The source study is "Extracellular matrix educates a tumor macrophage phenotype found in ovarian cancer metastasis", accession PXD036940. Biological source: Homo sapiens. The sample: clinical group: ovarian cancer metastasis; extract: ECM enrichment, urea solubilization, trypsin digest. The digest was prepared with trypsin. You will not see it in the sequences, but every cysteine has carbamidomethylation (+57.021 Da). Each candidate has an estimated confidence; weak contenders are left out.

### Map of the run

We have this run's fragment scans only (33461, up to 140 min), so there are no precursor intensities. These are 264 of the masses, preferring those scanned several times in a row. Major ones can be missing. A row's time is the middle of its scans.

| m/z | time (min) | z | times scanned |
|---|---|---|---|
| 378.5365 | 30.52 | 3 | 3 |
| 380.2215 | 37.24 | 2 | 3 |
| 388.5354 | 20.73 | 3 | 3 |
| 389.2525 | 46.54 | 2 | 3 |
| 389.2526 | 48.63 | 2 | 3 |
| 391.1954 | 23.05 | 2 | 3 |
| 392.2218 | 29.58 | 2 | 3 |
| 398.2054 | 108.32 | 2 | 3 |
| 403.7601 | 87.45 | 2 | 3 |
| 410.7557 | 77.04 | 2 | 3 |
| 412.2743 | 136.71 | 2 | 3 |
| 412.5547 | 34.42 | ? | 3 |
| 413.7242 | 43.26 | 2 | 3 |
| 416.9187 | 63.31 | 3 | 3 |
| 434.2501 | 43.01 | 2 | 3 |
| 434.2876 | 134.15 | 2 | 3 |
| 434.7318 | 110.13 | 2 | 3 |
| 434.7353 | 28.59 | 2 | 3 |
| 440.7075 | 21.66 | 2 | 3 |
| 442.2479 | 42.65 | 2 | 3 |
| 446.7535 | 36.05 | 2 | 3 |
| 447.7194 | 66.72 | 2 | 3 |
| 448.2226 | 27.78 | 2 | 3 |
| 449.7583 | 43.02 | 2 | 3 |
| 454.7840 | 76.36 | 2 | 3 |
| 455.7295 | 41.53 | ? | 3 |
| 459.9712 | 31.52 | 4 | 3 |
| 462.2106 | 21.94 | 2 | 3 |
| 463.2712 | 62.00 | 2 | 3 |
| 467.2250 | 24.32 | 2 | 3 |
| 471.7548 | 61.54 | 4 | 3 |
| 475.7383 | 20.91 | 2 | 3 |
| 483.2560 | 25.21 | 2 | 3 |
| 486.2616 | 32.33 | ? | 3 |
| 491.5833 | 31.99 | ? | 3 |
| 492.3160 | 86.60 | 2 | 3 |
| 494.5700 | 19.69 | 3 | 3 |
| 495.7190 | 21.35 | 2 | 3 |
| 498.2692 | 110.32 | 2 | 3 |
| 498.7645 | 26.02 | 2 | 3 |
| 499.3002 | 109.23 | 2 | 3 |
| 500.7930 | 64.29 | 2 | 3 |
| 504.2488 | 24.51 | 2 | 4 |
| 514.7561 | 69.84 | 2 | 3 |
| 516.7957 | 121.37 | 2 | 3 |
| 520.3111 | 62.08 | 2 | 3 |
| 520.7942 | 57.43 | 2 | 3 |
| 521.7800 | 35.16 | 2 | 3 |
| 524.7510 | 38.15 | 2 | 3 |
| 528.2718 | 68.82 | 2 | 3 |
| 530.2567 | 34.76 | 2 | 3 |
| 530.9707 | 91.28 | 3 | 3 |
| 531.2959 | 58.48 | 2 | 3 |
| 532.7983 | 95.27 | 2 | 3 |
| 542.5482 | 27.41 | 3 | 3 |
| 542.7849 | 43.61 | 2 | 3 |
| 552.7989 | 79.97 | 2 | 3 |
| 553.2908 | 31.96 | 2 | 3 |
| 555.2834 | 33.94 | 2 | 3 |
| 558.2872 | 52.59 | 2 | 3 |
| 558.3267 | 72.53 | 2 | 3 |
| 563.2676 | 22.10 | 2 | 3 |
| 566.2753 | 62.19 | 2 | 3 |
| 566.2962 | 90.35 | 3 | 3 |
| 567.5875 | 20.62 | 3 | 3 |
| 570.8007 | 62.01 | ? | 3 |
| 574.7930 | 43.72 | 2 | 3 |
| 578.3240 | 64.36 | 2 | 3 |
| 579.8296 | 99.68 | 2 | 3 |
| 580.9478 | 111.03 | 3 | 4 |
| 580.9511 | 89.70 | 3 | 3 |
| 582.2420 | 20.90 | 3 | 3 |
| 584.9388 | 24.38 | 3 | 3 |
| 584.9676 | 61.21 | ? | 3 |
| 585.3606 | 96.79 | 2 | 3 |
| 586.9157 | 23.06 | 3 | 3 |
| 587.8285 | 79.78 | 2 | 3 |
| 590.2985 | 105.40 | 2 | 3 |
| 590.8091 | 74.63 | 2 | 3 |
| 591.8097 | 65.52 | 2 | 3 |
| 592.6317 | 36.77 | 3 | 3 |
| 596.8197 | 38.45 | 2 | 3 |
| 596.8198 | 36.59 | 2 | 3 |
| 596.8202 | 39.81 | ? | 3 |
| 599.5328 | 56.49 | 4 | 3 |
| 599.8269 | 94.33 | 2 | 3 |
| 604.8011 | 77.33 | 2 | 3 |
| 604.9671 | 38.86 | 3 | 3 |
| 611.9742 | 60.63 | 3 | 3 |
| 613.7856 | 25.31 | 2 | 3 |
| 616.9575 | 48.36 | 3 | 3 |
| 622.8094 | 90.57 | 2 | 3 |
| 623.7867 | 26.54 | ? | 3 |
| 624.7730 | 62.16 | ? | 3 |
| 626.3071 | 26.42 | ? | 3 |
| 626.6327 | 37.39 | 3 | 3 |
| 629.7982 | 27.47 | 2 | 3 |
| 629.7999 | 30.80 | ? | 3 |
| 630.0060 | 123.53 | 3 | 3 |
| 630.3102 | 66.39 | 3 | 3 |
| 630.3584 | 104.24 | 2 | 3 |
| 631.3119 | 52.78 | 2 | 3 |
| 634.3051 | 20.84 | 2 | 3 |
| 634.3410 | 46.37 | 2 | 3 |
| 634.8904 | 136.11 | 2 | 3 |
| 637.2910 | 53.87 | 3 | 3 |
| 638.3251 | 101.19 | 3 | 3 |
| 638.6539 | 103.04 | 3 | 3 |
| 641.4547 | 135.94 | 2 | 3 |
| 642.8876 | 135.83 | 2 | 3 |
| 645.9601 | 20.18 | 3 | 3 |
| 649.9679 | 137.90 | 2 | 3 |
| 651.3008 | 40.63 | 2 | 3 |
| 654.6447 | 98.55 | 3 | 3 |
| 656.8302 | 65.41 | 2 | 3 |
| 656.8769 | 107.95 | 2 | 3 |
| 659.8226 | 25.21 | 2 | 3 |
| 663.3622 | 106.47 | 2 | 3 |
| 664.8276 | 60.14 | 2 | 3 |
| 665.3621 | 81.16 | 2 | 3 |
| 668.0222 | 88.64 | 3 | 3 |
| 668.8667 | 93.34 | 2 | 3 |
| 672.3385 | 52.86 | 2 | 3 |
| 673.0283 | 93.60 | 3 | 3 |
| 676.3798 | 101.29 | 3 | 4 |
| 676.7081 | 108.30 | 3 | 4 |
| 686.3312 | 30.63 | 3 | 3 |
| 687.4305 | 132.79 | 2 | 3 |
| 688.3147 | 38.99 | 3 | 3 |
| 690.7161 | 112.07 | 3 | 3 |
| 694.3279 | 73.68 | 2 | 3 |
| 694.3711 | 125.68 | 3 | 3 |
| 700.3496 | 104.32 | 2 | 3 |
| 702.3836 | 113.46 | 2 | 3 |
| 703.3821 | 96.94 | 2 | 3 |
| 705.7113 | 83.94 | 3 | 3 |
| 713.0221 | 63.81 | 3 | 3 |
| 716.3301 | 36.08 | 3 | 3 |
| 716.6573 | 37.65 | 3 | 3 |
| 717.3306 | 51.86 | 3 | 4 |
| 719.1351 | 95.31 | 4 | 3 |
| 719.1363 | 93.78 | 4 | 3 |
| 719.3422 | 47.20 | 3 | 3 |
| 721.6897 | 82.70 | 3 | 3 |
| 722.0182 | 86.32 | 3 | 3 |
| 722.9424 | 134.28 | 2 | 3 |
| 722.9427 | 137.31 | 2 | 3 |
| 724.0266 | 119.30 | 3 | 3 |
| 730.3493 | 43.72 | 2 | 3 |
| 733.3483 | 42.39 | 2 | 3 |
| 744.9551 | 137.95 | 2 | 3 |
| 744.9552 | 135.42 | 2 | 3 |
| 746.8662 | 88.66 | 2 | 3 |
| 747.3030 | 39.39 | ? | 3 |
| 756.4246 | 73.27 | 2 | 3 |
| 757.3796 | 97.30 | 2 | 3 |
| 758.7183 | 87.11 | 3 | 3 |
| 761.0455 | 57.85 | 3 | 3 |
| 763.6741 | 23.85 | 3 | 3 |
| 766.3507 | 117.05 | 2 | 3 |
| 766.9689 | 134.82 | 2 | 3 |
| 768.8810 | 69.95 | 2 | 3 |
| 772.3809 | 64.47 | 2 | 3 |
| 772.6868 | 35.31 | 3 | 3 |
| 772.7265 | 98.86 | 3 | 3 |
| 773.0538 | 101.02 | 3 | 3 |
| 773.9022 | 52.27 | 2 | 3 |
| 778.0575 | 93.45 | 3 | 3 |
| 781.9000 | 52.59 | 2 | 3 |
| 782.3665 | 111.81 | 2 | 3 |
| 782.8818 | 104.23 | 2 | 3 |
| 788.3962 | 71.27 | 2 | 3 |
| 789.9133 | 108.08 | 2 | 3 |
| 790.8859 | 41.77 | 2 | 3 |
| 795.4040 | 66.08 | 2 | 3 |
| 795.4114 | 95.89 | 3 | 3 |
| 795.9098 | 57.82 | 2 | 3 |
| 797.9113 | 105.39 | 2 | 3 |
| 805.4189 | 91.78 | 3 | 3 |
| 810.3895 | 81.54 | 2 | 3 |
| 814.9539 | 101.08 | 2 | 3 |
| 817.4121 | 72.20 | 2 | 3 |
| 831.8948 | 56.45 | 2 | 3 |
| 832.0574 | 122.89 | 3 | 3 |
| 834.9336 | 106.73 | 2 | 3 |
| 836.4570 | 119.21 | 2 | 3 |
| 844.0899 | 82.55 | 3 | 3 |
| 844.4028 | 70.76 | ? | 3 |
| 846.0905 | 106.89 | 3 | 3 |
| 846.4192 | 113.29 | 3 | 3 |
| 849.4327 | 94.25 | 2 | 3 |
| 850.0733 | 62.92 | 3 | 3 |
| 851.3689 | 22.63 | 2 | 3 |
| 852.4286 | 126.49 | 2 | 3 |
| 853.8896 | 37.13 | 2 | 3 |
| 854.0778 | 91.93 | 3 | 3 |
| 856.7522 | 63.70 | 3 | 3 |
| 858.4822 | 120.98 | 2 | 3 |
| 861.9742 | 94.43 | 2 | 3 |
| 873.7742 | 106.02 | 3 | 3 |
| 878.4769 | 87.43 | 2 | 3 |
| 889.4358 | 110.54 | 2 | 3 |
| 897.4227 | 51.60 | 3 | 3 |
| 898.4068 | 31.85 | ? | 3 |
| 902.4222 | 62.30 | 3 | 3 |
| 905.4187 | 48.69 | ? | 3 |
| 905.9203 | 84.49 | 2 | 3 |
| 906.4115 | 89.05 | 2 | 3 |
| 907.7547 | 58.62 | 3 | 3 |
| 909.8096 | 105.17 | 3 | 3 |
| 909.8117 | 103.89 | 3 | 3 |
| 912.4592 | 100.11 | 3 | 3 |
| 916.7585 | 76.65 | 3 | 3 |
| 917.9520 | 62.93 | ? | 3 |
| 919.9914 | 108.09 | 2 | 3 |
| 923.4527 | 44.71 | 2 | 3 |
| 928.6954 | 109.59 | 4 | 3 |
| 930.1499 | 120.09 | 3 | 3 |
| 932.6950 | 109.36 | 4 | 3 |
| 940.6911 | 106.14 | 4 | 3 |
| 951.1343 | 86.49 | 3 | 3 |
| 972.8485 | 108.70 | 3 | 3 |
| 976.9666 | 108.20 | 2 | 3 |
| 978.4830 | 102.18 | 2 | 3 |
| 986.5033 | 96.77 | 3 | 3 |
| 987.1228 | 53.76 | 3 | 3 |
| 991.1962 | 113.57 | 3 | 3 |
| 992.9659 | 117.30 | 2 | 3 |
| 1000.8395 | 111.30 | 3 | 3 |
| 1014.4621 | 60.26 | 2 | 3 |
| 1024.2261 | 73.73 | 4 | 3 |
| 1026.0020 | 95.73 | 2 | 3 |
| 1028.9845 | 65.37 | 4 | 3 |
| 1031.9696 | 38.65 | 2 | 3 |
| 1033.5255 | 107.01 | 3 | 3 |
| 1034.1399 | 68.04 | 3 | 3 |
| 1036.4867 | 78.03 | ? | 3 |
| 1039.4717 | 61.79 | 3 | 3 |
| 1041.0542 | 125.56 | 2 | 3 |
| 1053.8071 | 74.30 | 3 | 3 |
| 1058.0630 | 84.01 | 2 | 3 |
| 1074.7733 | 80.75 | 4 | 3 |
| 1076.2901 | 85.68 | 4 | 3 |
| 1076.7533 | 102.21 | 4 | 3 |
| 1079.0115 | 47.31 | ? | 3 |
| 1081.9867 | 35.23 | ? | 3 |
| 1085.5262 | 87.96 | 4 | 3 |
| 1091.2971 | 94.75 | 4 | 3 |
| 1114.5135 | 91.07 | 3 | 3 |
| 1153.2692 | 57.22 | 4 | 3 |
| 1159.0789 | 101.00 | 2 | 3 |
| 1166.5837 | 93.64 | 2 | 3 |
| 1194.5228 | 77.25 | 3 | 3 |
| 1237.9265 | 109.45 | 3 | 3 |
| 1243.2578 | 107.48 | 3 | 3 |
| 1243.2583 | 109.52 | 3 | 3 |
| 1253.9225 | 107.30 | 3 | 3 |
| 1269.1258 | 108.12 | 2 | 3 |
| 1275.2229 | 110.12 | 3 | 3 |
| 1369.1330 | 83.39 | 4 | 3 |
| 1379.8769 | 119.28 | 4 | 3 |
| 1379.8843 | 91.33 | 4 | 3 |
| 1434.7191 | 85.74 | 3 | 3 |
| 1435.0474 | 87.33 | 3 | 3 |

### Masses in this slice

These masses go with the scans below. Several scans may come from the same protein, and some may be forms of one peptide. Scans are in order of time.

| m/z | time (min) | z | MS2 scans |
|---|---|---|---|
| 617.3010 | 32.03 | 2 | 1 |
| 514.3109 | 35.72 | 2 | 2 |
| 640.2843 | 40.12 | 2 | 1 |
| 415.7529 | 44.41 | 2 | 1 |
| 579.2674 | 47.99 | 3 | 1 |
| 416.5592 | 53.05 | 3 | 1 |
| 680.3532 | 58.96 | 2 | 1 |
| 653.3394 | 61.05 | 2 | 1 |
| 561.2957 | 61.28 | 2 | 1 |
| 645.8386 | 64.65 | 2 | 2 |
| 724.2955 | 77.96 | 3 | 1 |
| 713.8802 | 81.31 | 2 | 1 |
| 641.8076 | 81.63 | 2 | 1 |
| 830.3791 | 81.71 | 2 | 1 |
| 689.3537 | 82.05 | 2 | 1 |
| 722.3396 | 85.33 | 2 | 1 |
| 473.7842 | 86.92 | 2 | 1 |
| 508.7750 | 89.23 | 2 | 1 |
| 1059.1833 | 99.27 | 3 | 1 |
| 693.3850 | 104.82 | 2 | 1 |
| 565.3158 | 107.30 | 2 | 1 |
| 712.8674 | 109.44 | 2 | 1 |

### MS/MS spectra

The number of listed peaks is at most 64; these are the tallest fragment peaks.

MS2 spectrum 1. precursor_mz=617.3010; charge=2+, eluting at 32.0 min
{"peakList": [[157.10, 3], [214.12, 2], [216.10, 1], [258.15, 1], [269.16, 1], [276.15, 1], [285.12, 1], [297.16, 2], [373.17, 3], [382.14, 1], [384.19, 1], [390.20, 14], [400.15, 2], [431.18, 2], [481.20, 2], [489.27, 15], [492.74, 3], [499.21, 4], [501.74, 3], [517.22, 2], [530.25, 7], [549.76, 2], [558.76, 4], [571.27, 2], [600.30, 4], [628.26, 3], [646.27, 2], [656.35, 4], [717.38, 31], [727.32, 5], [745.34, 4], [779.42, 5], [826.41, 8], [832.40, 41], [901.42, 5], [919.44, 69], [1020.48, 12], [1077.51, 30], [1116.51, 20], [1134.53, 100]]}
Peak identities: 276.15 = y2, 390.20 = y3, 489.27 = y4, 717.38 = y6, 832.40 = y7, 919.44 = y8, 1020.48 = y9, 1077.51 = y10, 1134.53 = y11, 157.10 = b2, 214.12 = b3, 517.22 = b6, 745.34 = b8, 258.15 = y2-18, 373.17 = y3-17, 600.30 = y5-18, 901.42 = y8-18, 501.74 = y9-18(2+), 530.25 = y10-18(2+), 1116.51 = y11-18, 558.76 = y11-18(2+), 297.16 = b4-18, 384.19 = b5-18, 499.21 = b6-18, 727.32 = b8-18, 216.10 = internal GGT, 431.18 = internal SDVE
Suggested sequence: VGGTSDVEVNEK [almost certain]
Protein: 60 kDa heat shock protein, mitochondrial (HSPD1, P10809)

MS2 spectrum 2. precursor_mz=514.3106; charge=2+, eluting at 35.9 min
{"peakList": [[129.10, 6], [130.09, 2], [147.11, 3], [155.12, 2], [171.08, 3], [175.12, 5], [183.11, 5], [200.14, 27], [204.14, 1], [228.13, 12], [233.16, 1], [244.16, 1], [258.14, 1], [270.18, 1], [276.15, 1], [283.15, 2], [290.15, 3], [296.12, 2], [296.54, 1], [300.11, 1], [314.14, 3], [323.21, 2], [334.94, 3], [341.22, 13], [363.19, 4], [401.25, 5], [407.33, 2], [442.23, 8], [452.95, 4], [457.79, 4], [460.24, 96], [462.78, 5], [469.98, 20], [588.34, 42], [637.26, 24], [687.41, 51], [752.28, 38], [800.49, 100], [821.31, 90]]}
Peak identities: 147.11 = y1, 276.15 = y2, 363.19 = y3, 460.24 = y4, 588.34 = y5, 687.41 = y6, 800.49 = y7, 228.13 = b2, 341.22 = b3, 129.10 = y1-18, 130.09 = y1-17, 258.14 = y2-18, 442.23 = y4-18, 323.21 = b3-18, 200.14 = a2, 296.12 = internal PSE-18, 314.14 = internal PSE
Suggested sequence: NLLVKPSEK [almost certain]
Protein: Platelet glycoprotein 4 (CD36, P16671)

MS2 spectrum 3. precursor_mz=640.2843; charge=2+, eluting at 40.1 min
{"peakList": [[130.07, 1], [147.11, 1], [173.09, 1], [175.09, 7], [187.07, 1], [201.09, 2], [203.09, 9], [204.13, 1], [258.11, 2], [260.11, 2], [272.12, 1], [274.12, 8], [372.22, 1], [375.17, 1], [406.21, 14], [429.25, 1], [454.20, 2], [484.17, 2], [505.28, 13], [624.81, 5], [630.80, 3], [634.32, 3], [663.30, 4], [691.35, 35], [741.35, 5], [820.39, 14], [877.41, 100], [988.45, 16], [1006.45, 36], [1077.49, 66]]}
Peak identities: 147.11 = y1, 406.21 = y3, 505.28 = y4, 634.32 = y5, 691.35 = y6, 820.39 = y7, 877.41 = y8, 1006.45 = y9, 1077.49 = y10, 203.09 = b2, 274.12 = b3, 988.45 = y9-18, 175.09 = a2, 173.09 = internal AE-28, 187.07 = internal EG, 201.09 = internal AE, 258.11 = internal AEG, 260.11 = internal VC, 272.12 = internal AAE
Suggested sequence: MAAEGEGEVCVK [almost certain]
Protein: Long-chain-fatty-acid--CoA ligase 1 (ACSL1, P33121)

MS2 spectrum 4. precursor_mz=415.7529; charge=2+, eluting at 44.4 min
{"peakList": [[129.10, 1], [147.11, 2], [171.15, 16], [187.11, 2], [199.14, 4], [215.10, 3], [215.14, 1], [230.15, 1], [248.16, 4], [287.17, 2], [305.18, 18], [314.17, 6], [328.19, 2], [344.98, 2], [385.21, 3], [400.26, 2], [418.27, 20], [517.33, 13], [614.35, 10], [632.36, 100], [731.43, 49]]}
Peak identities: 147.11 = y1, 248.16 = y2, 305.18 = y3, 418.27 = y4, 517.33 = y5, 632.36 = y6, 731.43 = y7, 199.14 = b2, 314.17 = b3, 129.10 = y1-18, 230.15 = y2-18, 287.17 = y3-18, 400.26 = y4-18, 614.35 = y6-18, 171.15 = a2, 187.11 = internal VD-28, 215.10 = internal VD, 328.19 = internal DVI, 385.21 = internal DVIG
Suggested sequence: VVDVIGTK [almost certain]
Protein: cAMP-dependent protein kinase type II-beta regulatory subunit (PRKAR2B, P31323)

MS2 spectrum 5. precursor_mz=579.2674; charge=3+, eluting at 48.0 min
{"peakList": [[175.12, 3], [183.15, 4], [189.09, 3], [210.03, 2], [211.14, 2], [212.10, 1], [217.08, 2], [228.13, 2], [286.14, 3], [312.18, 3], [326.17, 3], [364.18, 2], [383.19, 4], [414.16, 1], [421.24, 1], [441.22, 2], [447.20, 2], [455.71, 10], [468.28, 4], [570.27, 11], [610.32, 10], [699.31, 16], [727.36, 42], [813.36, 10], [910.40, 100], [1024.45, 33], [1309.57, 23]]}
Peak identities: 175.12 = y1, 312.18 = y2, 441.22 = y3, 570.27 = y4, 699.31 = y5, 813.36 = y6, 910.40 = y7, 455.71 = y7(2+), 1024.45 = y8, 1309.57 = y11, 217.08 = b2, 447.20 = y7-17(2+), 189.09 = a2, 286.14 = a3, 183.15 = internal PI-28, 211.14 = internal PI, 212.10 = internal NP, 228.13 = internal LN, 326.17 = internal PID, 383.19 = internal PIDG, 610.32 = internal PIDGLN
Suggested sequence: SEPIDGLNPNEEEHR [almost certain]
Protein: Platelet glycoprotein 4 (CD36, P16671)

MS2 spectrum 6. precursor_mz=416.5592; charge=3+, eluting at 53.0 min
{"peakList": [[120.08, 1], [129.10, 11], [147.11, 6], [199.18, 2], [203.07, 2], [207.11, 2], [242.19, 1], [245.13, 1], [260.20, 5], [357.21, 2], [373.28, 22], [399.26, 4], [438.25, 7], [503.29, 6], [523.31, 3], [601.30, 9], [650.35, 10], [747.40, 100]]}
Peak identities: 147.11 = y1, 650.35 = y5, 747.40 = y6, 438.25 = y7(2+), 523.31 = y9(2+), 203.07 = b2, 129.10 = y1-18, 357.21 = y3-17, 242.19 = internal LK, 245.13 = internal PF, 601.30 = internal PFEQV, 120.08 = immonium F
Suggested sequence: DSGLKPFEQVK [almost certain]
Protein: Long-chain-fatty-acid--CoA ligase 1 (ACSL1, P33121)

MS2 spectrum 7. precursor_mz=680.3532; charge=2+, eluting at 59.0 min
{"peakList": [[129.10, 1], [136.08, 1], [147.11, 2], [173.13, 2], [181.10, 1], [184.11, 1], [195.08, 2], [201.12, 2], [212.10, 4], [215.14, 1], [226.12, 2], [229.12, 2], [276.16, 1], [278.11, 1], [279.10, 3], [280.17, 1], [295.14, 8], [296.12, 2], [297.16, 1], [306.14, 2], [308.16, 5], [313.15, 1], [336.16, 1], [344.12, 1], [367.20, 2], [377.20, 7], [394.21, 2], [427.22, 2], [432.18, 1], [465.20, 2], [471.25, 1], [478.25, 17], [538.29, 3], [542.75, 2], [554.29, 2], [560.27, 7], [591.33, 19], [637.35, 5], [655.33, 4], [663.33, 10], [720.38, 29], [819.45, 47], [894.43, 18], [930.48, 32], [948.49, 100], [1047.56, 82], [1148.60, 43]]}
Peak identities: 147.11 = y1, 276.16 = y2, 377.20 = y3, 478.25 = y4, 591.33 = y5, 720.38 = y6, 819.45 = y7, 948.49 = y8, 1047.56 = y9, 1148.60 = y10, 212.10 = b2, 313.15 = b3, 129.10 = y1-18, 930.48 = y8-18, 195.08 = b2-17, 295.14 = b3-18, 296.12 = b3-17, 394.21 = b4-18, 184.11 = a2, 173.13 = internal TV-28, 201.12 = internal TV, 215.14 = internal LT, 229.12 = internal VE, 427.22 = internal PTVE, 471.25 = internal EVEL, 655.33 = internal PTVEVE
Suggested sequence: NPTVEVELTTEK [almost certain]
Protein: Enolase 1 (ENO1, P00924, Saccharomyces cerevisiae), a common contaminant

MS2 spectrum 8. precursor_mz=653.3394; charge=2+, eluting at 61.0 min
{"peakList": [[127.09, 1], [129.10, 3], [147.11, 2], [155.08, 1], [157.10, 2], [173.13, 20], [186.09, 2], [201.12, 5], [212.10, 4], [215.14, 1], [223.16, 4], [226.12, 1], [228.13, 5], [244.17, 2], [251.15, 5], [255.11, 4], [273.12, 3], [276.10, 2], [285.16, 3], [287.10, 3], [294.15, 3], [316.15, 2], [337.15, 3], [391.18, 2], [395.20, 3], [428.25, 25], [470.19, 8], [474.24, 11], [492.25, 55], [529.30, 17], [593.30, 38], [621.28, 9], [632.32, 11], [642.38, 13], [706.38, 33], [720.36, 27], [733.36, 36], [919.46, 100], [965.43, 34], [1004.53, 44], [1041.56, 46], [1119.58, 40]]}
Peak identities: 147.11 = y1, 294.15 = y2, 395.20 = y3, 492.25 = y4, 593.30 = y5, 706.38 = y6, 201.12 = b2, 316.15 = b3, 129.10 = y1-18, 428.25 = y4-64, 474.24 = y4-18, 529.30 = y5-64, 642.38 = y6-64, 1041.56 = y10-64, 470.19 = b5-17, 173.13 = a2, 285.16 = internal NGL, 287.10 = internal DNG
Suggested sequence: SIDNGLLTPTM[Oxidation]K [almost certain]
Protein: Long-chain-fatty-acid--CoA ligase 1 (ACSL1, P33121)

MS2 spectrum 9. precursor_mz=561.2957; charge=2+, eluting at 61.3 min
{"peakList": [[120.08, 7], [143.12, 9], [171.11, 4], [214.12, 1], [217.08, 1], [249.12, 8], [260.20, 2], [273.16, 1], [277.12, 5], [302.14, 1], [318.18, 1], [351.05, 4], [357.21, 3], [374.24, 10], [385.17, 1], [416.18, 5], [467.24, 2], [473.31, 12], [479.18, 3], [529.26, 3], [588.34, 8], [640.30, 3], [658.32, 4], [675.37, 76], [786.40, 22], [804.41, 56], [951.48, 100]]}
Peak identities: 260.20 = y2, 374.24 = y3, 473.31 = y4, 588.34 = y5, 675.37 = y6, 804.41 = y7, 951.48 = y8, 171.11 = b2, 318.18 = b3, 357.21 = y3-17, 786.40 = y7-18, 467.24 = y8-18(2+), 143.12 = a2, 214.12 = internal VN, 217.08 = internal ES, 249.12 = internal FE-28, 277.12 = internal FE, 302.14 = internal SDV, 416.18 = internal SDVN, 479.18 = internal FESD, 120.08 = immonium F
Suggested sequence: AVFESDVNLK [almost certain]
Protein: Platelet glycoprotein 4 (CD36, P16671)

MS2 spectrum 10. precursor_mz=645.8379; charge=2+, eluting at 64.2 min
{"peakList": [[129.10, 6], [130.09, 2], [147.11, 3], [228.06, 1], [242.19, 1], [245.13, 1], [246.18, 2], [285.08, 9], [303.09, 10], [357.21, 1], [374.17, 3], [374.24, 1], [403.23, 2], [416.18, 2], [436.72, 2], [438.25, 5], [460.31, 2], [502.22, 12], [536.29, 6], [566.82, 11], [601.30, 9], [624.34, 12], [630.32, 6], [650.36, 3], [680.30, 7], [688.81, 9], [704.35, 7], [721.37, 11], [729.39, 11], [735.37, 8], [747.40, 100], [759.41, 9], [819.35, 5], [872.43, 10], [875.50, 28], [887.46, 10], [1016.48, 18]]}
Compared with scan 6, the neutral mass is about 43.01 Da heavier. The peaks in common include scan 6's y1, y6 and y7(2+).
Peak identities: 147.11 = y1, 246.18 = y2, 374.24 = y3, 747.40 = y6, 875.50 = y7, 438.25 = y7(2+), 566.82 = y10(2+), 303.09 = b3, 416.18 = b4, 129.10 = y1-18, 130.09 = y1-17, 357.21 = y3-17, 729.39 = y6-18, 228.06 = b2-18, 285.08 = b3-18, 242.19 = internal LK, 245.13 = internal PF, 374.17 = internal PFE, 601.30 = internal PFEQV
Suggested sequence: [Carbamyl]-DSGLKPFEQVK [highly likely]
Protein: Long-chain-fatty-acid--CoA ligase 1 (ACSL1, P33121)

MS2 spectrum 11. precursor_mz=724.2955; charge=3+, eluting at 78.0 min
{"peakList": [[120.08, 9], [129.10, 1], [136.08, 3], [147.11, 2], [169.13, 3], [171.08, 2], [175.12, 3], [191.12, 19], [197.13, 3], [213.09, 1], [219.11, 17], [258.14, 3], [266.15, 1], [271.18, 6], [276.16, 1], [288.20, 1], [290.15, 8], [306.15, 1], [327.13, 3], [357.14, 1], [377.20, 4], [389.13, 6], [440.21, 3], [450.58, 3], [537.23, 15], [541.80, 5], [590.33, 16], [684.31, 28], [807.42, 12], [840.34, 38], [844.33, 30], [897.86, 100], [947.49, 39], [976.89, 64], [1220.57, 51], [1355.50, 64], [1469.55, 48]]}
Peak identities: 147.11 = y1, 276.16 = y2, 377.20 = y3, 537.23 = y4, 684.31 = y5, 844.33 = y6, 1355.50 = y10, 1469.55 = y11, 897.86 = y14(2+), 976.89 = y16(2+), 219.11 = b2, 290.15 = b3, 129.10 = y1-18, 258.14 = y2-18, 191.12 = a2, 169.13 = internal PV-28, 197.13 = internal PV, 440.21 = internal PVEN, 120.08 = immonium F, 136.08 = immonium Y
Suggested sequence: AFASPVENPDNYCFCTEK + a sodium ion in place of a proton (+21.982 Da) (site open) [highly likely]
Protein: Platelet glycoprotein 4 (CD36, P16671)

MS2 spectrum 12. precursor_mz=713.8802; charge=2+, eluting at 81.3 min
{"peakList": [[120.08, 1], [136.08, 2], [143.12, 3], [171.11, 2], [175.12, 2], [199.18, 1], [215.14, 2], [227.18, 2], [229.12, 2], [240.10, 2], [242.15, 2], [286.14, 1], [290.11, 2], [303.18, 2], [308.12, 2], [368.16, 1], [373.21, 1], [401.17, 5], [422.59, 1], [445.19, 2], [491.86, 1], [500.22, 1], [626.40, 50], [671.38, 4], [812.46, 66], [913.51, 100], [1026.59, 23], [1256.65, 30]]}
Peak identities: 175.12 = y1, 303.18 = y2, 626.40 = y5, 812.46 = y7, 913.51 = y8, 1026.59 = y9, 1256.65 = y11, 171.11 = b2, 286.14 = b3, 401.17 = b4, 143.12 = a2, 199.18 = internal LI-28, 215.14 = internal LT, 227.18 = internal LI, 229.12 = internal ID, 242.15 = internal IQ, 445.19 = internal DDLT
Suggested sequence: GIDDLTGEPLIQR [almost certain]
Protein: GTP:AMP phosphotransferase AK3, mitochondrial (AK3, Q9UIJ7)

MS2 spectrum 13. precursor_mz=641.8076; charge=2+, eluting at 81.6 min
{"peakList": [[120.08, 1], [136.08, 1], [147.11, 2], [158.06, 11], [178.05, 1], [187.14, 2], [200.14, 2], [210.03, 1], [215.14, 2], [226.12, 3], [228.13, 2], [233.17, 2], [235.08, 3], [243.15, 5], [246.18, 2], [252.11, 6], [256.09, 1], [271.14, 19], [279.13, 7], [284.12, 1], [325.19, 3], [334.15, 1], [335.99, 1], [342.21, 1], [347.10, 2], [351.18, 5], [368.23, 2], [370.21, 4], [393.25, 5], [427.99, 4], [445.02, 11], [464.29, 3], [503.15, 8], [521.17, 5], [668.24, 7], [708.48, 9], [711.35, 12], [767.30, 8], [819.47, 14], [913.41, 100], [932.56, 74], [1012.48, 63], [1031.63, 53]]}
Peak identities: 147.11 = y1, 246.18 = y2, 393.25 = y3, 464.29 = y4, 711.35 = y6, 913.41 = y8, 1012.48 = y9, 158.06 = b1, 271.14 = b2, 370.21 = b3, 243.15 = a2, 120.08 = immonium F
Suggested sequence: [Carbamyl]-NIVSDCSAFVK [highly likely]
Protein: Long-chain-fatty-acid--CoA ligase 1 (ACSL1, P33121)

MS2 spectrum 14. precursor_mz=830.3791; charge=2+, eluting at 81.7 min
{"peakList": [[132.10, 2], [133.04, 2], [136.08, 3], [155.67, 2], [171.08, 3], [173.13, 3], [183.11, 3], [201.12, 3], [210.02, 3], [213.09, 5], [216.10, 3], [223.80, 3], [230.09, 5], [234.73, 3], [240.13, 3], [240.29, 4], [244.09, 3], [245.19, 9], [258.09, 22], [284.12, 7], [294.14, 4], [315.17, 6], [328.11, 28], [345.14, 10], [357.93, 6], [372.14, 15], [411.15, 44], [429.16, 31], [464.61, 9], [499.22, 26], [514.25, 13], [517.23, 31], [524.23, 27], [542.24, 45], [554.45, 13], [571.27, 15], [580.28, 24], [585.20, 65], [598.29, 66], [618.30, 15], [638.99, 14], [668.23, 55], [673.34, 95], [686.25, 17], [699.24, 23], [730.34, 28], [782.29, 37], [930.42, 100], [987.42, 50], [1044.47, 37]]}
Peak identities: 132.10 = y1, 245.19 = y2, 673.34 = y6, 930.42 = y8, 1044.47 = y9, 517.23 = b5, 730.34 = b7, 987.42 = b9, 284.12 = b3-18, 499.22 = b5-18, 598.29 = b6-18, 173.13 = internal TV-28, 183.11 = internal TV-18, 201.12 = internal TV, 213.09 = internal PD, 216.10 = internal NT, 230.09 = internal PC-28, 244.09 = internal EN, 258.09 = internal PC, 315.17 = internal NTV, 328.11 = internal PDD, 345.14 = internal TEN, 372.14 = internal NPC, 429.16 = internal PDDT, 542.24 = internal PDDTL, 585.20 = internal PCPDD, 686.25 = internal PCPDDT, 133.04 = immonium C(cam)
Suggested sequence: ATENTVNPCPDDTLI [highly likely]
Protein: Long-chain-fatty-acid--CoA ligase 1 (ACSL1, P33121)

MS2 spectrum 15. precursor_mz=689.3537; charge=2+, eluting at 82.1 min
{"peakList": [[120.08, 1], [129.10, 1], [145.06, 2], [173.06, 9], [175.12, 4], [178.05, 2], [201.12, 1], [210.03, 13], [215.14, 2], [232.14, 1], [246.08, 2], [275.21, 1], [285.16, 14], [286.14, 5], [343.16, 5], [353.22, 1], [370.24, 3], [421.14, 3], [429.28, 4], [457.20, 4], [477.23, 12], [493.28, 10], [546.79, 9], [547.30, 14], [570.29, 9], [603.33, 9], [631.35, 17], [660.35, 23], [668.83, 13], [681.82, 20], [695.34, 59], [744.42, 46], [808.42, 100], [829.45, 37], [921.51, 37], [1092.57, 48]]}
Peak identities: 275.21 = y2, 493.28 = y4, 695.34 = y6, 808.42 = y7, 921.51 = y8, 1092.57 = y10, 546.79 = y10(2+), 603.33 = y11(2+), 173.06 = b1, 286.14 = b2, 343.16 = b3, 457.20 = b4, 570.29 = b5, 129.10 = y1-18, 429.28 = y4-64, 631.35 = y6-64, 744.42 = y7-64, 145.06 = a1, 201.12 = internal IS, 285.16 = internal IGN, 421.14 = internal SDAM[Oxidation]
Suggested sequence: [Carbamyl]-EIGNIISDAM[Oxidation]KK [highly likely]
Protein: 60 kDa heat shock protein, mitochondrial (HSPD1, P10809)

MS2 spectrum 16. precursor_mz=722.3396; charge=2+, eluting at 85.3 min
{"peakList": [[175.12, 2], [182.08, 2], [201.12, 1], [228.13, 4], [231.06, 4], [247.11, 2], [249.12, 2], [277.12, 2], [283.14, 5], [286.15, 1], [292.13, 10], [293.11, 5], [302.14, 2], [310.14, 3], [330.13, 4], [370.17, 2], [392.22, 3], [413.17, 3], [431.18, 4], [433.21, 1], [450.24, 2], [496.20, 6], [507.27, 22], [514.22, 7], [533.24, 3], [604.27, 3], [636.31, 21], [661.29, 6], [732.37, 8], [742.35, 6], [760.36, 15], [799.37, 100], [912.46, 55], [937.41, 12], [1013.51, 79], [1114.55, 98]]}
Peak identities: 175.12 = y1, 450.24 = y3, 507.27 = y4, 636.31 = y5, 799.37 = y6, 912.46 = y7, 1013.51 = y8, 1114.55 = y9, 231.06 = b2, 330.13 = b3, 431.18 = b4, 937.41 = b8, 413.17 = b4-18, 514.22 = b5-18, 302.14 = a3, 201.12 = internal VT, 293.11 = internal YE
Suggested sequence: DDVTTLYEGFQR [almost certain]
Protein: Long-chain-fatty-acid--CoA ligase 1 (ACSL1, P33121)

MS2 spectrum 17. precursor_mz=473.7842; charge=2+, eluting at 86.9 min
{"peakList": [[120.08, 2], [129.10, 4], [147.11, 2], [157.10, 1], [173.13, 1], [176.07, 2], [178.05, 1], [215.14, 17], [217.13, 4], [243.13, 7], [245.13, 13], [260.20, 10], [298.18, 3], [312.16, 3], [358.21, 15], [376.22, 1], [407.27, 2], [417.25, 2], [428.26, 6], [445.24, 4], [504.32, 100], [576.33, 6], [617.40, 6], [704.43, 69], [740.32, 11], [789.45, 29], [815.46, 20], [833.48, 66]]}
Peak identities: 147.11 = y1, 260.20 = y2, 407.27 = y3, 504.32 = y4, 617.40 = y5, 704.43 = y6, 833.48 = y7, 243.13 = b2, 129.10 = y1-18, 815.46 = y7-18, 312.16 = b3-18, 215.14 = a2, 217.13 = internal PF-28, 245.13 = internal PF, 298.18 = internal SLP, 358.21 = internal LPF, 445.24 = internal SLPF, 120.08 = immonium F
Suggested sequence: IESLPFLK [almost certain]
Protein: cAMP-dependent protein kinase type II-beta regulatory subunit (PRKAR2B, P31323)

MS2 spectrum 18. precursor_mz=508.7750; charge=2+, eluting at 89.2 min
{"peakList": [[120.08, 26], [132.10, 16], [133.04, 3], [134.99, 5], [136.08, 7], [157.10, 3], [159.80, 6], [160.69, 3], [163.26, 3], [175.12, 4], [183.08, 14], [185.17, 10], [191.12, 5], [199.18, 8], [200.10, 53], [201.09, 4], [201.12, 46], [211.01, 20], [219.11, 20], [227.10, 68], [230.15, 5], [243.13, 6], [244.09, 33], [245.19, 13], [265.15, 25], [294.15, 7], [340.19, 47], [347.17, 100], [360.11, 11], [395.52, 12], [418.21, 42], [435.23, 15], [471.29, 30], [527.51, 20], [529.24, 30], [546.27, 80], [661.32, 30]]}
Peak identities: 132.10 = y1, 245.19 = y2, 471.29 = y4, 200.10 = b2, 347.17 = b3, 418.21 = b4, 546.27 = b5, 183.08 = b2-17, 529.24 = b5-17, 191.12 = internal FA-28, 219.11 = internal FA, 227.10 = internal PE, 340.19 = internal PEI, 120.08 = immonium F
Suggested sequence: AQFAQPEIL [almost certain]
Protein: Enoyl-CoA hydratase, mitochondrial (ECHS1, P30084)

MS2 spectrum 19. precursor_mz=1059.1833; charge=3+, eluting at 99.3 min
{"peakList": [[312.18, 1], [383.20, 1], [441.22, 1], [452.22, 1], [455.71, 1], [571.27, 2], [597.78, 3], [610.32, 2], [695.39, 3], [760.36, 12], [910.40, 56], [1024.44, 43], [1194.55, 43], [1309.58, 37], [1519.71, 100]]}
Relative to scan 5, this peptide measures about 1439.75 Da heavier. Shared peaks include that scan's y2, y3, y7, y7(2+), y8 and y11.
Peak identities: 312.18 = y2, 441.22 = y3, 910.40 = y7, 455.71 = y7(2+), 1024.44 = y8, 1194.55 = y10, 597.78 = y10(2+), 1309.58 = y11, 1519.71 = y13, 760.36 = y13(2+), 695.39 = b6, 610.32 = internal PIDGLN
Suggested sequence: ISLPHFLYASPDVSEPIDGLNPNEEEHR [highly likely]
Protein: Platelet glycoprotein 4 (CD36, P16671)

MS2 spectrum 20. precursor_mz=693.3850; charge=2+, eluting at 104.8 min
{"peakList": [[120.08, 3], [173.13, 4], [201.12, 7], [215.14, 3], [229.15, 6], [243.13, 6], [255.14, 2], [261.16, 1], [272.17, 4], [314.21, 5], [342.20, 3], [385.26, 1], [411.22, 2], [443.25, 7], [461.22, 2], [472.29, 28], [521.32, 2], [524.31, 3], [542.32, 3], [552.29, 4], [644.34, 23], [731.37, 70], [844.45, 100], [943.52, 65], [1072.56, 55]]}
Peak identities: 272.17 = y2, 385.26 = y3, 472.29 = y4, 644.34 = y6, 731.37 = y7, 844.45 = y8, 943.52 = y9, 1072.56 = y10, 201.12 = b2, 314.21 = b3, 443.25 = b4, 542.32 = b5, 255.14 = y2-17, 524.31 = b5-18, 173.13 = a2, 215.14 = internal LE-28, 243.13 = internal LE, 342.20 = internal LEV
Suggested sequence: SLLEVLSGDSLPR [almost certain]
Protein: Plectin (PLEC, Q15149)

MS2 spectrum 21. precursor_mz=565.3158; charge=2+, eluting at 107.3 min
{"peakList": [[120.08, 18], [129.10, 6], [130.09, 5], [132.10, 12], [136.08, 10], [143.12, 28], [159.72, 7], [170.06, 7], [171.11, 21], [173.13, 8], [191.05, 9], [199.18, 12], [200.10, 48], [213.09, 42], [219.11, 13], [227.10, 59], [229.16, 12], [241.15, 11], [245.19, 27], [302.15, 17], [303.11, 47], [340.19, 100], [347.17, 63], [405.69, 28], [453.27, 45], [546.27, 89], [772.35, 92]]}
Compared with scan 18, this peptide measures about 113.08 Da heavier. The peaks in common include scan 18's b2, b3, b5, y1 and y2.
Peak identities: 132.10 = y1, 245.19 = y2, 200.10 = b2, 347.17 = b3, 546.27 = b5, 772.35 = b7, 219.11 = internal FA, 227.10 = internal PE, 340.19 = internal PEI, 453.27 = internal PEIL, 120.08 = immonium F
Suggested sequence: AQFAQPEILI [almost certain]
Protein: Enoyl-CoA hydratase, mitochondrial (ECHS1, P30084)

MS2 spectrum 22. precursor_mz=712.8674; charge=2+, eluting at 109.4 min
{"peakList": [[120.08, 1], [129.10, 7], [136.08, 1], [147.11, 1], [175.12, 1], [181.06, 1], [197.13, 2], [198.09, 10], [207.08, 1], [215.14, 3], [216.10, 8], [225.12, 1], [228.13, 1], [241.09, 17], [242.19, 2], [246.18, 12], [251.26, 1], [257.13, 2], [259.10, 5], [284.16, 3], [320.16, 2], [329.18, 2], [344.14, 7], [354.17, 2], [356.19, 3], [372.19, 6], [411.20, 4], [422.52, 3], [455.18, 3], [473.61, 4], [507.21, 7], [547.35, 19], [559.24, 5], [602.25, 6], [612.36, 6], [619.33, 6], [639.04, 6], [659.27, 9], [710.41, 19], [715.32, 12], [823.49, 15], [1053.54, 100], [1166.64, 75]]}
Peak identities: 246.18 = y2, 547.35 = y5, 710.41 = y6, 823.49 = y7, 1053.54 = y9, 1166.64 = y10, 259.10 = b2, 372.19 = b3, 602.25 = b5, 715.32 = b6, 241.09 = b2-18, 354.17 = b3-18, 197.13 = internal TI-18, 215.14 = internal TI, 242.19 = internal IK, 344.14 = internal IDD, 507.21 = internal DDLY, 136.08 = immonium Y
Suggested sequence: [Carbamyl]-SQIDDLYSTIKV [highly likely]
Protein: Long-chain-fatty-acid--CoA ligase 1 (ACSL1, P33121)

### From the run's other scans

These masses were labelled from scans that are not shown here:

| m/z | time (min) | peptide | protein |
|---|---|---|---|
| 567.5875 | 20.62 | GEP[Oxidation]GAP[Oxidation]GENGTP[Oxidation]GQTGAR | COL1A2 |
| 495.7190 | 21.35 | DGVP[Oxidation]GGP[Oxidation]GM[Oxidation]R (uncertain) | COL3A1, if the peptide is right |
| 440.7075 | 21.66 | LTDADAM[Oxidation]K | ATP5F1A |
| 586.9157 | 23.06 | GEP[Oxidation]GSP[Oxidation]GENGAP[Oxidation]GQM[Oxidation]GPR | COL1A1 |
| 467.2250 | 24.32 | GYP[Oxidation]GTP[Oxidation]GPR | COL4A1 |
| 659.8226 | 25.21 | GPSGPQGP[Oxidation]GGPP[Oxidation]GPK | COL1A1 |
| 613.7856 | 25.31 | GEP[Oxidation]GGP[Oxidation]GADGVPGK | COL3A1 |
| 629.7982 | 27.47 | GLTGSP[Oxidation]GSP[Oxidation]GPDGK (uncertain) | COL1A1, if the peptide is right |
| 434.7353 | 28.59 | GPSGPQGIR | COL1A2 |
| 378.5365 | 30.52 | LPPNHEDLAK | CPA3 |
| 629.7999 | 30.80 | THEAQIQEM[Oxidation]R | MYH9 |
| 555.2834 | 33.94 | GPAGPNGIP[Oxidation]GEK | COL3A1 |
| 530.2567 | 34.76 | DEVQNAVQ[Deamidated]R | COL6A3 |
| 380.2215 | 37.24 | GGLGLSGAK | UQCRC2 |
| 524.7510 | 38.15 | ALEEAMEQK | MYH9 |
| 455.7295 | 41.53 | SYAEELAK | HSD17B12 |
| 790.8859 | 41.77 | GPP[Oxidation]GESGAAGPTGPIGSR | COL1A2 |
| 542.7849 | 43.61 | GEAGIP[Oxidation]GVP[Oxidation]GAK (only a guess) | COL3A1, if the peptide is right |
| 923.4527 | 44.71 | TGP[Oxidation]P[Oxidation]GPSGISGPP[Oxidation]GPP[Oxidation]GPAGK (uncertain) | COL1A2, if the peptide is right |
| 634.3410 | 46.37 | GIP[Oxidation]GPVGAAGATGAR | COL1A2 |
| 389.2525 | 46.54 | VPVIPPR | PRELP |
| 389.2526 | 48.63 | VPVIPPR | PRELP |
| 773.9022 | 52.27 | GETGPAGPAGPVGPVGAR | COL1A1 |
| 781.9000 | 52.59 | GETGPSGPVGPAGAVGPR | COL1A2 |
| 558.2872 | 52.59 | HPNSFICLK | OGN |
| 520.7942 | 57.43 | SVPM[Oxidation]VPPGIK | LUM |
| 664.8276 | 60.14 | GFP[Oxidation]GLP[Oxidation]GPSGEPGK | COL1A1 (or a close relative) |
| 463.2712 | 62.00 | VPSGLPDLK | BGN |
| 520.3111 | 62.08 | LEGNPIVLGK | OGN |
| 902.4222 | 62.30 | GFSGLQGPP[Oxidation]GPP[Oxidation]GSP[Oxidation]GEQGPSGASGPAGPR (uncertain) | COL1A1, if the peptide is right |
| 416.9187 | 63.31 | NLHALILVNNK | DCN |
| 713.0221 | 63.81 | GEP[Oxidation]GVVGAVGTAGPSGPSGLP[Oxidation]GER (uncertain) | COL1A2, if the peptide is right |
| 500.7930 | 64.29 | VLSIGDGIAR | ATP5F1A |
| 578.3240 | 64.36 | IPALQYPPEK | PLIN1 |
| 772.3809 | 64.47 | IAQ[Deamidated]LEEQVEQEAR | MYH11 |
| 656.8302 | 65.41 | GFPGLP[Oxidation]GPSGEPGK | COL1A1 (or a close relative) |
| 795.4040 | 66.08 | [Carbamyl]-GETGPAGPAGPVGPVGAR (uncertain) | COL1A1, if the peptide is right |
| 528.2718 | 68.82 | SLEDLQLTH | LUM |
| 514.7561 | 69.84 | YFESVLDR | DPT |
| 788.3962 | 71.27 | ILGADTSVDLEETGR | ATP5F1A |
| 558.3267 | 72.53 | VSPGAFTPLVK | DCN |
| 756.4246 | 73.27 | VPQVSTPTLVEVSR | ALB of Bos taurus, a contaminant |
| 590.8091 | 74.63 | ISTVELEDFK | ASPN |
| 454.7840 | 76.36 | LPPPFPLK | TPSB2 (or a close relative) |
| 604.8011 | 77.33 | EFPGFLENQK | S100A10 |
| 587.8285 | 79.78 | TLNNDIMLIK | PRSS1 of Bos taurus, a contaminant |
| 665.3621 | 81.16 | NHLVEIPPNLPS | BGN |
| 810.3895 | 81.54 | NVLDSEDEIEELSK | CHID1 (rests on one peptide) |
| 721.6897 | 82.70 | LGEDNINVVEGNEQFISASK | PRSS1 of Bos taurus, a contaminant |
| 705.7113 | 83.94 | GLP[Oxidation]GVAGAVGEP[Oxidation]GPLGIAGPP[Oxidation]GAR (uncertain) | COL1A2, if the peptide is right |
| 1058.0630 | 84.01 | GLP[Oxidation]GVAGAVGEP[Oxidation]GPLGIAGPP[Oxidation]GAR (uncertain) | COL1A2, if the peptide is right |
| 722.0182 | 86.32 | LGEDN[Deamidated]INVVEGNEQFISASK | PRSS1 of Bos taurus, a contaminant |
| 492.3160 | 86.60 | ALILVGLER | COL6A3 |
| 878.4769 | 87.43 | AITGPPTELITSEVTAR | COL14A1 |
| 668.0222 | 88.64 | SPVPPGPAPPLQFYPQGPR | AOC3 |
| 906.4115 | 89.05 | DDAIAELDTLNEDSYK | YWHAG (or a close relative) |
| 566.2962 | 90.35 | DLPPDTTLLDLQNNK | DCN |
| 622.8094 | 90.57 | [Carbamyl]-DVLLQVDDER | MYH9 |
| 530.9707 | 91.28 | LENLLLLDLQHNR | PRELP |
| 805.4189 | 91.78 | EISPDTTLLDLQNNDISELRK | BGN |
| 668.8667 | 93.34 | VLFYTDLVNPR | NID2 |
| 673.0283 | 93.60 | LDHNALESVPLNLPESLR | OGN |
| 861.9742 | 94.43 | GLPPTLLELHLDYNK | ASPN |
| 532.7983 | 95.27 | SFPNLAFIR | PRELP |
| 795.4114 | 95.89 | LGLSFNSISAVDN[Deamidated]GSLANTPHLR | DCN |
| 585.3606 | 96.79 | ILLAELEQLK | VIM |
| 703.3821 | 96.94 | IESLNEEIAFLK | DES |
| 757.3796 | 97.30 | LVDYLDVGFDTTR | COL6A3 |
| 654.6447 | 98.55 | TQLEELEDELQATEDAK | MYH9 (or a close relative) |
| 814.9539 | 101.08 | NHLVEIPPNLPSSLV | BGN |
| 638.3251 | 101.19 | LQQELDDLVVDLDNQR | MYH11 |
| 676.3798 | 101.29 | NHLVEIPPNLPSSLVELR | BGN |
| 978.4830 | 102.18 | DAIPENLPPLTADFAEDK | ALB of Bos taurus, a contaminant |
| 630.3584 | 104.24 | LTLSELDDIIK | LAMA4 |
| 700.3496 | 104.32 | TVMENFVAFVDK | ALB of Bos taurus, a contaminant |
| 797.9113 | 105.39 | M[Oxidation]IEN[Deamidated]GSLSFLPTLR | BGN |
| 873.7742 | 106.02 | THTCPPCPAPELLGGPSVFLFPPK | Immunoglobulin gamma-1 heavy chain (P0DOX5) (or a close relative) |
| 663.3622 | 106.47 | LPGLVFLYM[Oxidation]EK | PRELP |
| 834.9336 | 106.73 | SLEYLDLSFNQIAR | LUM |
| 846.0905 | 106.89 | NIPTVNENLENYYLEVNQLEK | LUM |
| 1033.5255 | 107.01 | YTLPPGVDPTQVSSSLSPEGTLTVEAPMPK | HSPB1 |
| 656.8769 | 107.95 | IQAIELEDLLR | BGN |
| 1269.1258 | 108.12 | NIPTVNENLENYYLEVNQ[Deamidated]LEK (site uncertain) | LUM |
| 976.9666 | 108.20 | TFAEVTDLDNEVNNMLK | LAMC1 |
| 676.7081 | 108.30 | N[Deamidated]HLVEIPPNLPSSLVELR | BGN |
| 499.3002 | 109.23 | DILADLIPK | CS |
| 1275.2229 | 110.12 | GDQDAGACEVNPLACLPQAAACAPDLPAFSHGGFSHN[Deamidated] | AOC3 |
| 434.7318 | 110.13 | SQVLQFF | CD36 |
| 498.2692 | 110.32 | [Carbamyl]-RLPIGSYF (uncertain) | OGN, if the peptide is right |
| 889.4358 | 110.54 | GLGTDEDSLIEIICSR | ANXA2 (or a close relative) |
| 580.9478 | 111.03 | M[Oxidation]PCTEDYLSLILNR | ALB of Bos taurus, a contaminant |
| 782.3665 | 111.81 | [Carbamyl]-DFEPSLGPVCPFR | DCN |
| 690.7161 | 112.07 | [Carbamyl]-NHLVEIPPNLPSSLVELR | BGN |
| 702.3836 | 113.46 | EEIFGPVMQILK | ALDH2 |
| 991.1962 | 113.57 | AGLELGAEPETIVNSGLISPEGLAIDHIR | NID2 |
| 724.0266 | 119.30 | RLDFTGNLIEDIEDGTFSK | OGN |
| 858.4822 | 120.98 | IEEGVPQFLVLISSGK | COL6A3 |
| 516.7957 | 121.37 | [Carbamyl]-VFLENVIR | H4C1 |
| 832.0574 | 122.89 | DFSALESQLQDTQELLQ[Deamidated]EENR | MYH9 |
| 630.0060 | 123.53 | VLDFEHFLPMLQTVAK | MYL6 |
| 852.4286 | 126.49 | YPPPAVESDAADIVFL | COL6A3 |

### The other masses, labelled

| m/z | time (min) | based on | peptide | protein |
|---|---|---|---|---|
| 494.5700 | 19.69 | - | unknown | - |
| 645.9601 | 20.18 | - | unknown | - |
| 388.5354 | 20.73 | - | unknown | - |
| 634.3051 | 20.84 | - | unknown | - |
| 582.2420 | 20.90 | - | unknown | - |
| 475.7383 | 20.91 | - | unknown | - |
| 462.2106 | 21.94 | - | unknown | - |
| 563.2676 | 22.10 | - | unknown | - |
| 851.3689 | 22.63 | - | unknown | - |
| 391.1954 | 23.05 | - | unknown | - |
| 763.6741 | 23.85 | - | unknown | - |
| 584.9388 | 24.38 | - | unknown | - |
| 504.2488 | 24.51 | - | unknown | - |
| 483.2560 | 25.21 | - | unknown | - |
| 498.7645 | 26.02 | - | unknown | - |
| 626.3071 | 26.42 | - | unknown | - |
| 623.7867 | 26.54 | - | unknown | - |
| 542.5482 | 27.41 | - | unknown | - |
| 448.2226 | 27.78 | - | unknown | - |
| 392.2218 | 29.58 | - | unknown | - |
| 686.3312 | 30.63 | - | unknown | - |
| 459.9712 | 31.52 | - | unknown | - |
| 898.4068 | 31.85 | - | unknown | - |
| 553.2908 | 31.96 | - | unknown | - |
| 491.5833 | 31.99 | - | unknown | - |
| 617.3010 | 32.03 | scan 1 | VGGTSDVEVNEK | HSPD1 |
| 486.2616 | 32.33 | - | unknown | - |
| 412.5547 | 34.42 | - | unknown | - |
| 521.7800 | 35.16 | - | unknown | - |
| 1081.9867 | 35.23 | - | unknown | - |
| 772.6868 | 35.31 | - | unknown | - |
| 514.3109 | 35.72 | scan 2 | NLLVKPSEK | CD36 |
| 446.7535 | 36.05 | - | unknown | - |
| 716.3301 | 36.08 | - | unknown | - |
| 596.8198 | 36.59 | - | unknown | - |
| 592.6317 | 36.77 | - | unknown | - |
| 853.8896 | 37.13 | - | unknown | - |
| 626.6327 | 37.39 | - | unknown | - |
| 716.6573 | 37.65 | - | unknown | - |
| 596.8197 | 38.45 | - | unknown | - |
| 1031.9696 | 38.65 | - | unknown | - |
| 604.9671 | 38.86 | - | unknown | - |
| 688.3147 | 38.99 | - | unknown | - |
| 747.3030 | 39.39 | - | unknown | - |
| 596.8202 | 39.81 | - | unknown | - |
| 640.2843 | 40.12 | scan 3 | MAAEGEGEVCVK | ACSL1 |
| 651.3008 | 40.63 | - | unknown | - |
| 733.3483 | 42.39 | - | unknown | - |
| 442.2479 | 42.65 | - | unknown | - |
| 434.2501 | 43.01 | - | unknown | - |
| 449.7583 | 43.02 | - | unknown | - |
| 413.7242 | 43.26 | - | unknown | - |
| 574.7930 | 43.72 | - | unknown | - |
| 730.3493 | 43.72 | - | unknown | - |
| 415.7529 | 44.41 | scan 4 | VVDVIGTK | PRKAR2B |
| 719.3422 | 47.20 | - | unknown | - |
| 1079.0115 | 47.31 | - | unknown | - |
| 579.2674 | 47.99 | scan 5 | SEPIDGLNPNEEEHR | CD36 |
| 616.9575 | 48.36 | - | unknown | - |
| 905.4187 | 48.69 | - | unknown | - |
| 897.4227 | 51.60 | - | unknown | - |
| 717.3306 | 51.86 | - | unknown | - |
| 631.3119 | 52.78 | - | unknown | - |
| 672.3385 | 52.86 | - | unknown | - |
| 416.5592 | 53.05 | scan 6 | DSGLKPFEQVK | ACSL1 |
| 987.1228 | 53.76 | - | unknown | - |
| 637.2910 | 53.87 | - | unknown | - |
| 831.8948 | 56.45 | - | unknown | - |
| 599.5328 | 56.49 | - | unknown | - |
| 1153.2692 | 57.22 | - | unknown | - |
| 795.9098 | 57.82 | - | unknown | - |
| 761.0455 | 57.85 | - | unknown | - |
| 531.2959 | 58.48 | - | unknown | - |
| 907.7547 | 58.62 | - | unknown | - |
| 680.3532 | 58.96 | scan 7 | NPTVEVELTTEK | ENO1 of Saccharomyces cerevisiae, a contaminant |
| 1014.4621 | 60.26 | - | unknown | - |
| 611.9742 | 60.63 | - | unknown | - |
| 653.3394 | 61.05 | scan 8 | SIDNGLLTPTM[Oxidation]K | ACSL1 |
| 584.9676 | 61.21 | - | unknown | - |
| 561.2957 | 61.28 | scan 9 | AVFESDVNLK | CD36 |
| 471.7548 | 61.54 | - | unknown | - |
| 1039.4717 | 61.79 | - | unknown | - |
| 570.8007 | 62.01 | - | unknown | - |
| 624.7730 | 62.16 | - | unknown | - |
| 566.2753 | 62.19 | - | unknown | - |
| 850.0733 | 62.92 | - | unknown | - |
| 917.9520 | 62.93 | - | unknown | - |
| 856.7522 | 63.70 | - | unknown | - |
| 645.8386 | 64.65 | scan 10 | [Carbamyl]-DSGLKPFEQVK | ACSL1 |
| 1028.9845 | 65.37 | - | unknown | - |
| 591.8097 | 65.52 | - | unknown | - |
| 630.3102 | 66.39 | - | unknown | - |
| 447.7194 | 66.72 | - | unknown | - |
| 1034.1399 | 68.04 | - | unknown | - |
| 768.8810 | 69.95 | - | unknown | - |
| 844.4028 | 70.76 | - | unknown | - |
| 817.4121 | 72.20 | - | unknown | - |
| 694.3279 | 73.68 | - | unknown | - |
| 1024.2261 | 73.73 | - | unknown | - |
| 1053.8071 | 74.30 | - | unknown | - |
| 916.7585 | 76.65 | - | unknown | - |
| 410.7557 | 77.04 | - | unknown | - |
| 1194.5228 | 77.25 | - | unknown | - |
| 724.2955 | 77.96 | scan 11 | AFASPVENPDNYCFCTEK with a sodium ion in place of a proton (+21.982 Da); the site is not settled | CD36 |
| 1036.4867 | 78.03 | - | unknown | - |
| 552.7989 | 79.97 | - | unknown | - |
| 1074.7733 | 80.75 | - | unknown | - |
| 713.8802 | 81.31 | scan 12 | GIDDLTGEPLIQR | AK3 |
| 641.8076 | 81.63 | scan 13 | [Carbamyl]-NIVSDCSAFVK | ACSL1 |
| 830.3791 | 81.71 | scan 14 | ATENTVNPCPDDTLI | ACSL1 |
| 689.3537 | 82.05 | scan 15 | [Carbamyl]-EIGNIISDAM[Oxidation]KK | HSPD1 |
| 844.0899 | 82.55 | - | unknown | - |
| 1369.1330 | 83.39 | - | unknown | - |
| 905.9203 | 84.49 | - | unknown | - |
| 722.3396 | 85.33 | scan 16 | DDVTTLYEGFQR | ACSL1 |
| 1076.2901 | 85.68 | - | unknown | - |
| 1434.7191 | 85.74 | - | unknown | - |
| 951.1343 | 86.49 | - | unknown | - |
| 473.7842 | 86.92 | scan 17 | IESLPFLK | PRKAR2B |
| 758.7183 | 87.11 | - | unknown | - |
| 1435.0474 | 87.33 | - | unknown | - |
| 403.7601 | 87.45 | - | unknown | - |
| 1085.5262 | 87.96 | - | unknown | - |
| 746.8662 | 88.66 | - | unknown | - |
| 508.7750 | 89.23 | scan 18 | AQFAQPEIL | ECHS1 |
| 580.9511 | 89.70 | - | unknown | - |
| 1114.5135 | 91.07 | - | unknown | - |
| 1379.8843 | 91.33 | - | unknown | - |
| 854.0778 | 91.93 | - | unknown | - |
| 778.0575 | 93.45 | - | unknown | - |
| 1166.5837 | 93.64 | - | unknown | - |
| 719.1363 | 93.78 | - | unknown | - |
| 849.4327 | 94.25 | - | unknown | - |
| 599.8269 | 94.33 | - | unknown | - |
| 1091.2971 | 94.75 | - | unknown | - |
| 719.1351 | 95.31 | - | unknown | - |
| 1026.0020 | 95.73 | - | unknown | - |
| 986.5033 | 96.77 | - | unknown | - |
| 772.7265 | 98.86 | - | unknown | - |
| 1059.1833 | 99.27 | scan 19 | ISLPHFLYASPDVSEPIDGLNPNEEEHR | CD36 |
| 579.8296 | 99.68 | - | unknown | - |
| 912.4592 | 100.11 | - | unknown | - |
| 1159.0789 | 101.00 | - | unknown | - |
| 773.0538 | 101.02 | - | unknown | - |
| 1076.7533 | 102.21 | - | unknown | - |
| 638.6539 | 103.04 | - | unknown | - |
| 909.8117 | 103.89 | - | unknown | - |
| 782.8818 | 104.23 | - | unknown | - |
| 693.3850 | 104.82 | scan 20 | SLLEVLSGDSLPR | PLEC |
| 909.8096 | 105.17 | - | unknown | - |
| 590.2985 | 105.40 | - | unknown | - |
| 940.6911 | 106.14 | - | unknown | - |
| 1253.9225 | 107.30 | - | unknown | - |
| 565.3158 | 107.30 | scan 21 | AQFAQPEILI | ECHS1 |
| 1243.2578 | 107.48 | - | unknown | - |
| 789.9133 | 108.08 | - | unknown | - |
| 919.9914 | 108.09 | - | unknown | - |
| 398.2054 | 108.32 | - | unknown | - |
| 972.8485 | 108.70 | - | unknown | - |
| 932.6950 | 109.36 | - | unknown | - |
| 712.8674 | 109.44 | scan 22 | [Carbamyl]-SQIDDLYSTIKV | ACSL1 |
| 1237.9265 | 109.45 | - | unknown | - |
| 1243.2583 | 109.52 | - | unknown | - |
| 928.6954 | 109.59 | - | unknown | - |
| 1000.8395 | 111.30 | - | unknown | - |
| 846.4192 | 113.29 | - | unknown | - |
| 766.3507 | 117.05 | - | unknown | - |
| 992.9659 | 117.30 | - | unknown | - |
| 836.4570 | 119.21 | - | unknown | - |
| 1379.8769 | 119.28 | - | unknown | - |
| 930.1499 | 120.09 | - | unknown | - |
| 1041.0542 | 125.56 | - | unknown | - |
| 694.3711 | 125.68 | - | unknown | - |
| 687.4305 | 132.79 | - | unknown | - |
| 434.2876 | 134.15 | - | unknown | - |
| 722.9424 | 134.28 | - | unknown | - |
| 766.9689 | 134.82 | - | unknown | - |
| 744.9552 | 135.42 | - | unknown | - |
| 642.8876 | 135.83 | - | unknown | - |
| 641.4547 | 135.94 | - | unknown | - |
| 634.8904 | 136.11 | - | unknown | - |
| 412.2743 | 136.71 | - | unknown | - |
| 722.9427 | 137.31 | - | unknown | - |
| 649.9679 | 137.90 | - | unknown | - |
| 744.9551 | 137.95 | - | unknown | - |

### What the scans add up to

- Scans 1 and 15: 2 peptides of 60 kDa heat shock protein, mitochondrial (HSPD1, P10809). These scans cover residues 181-192 and 406-417 of its 573 residues.
- Scans 2, 5, 9, 11 and 19: 5 peptides of Platelet glycoprotein 4 (CD36, P16671). These scans cover residues 277-286, 299-316, 341-368 and 390-398 of its 472 residues.
- Scans 3, 6, 8, 10, 13, 14, 16 and 22: 7 peptides of Long-chain-fatty-acid--CoA ligase 1 (ACSL1, P33121). These scans cover residues 87-98, 292-317, 500-511, 644-654, 664-675 and 687-698 of its 698 residues.
- Scans 4 and 17: 2 peptides of cAMP-dependent protein kinase type II-beta regulatory subunit (PRKAR2B, P31323). These scans cover residues 271-278 and 288-295 of its 418 residues.
- Scans 18 and 21: 2 peptides of Enoyl-CoA hydratase, mitochondrial (ECHS1, P30084). These scans cover residues 158-167 of its 290 residues.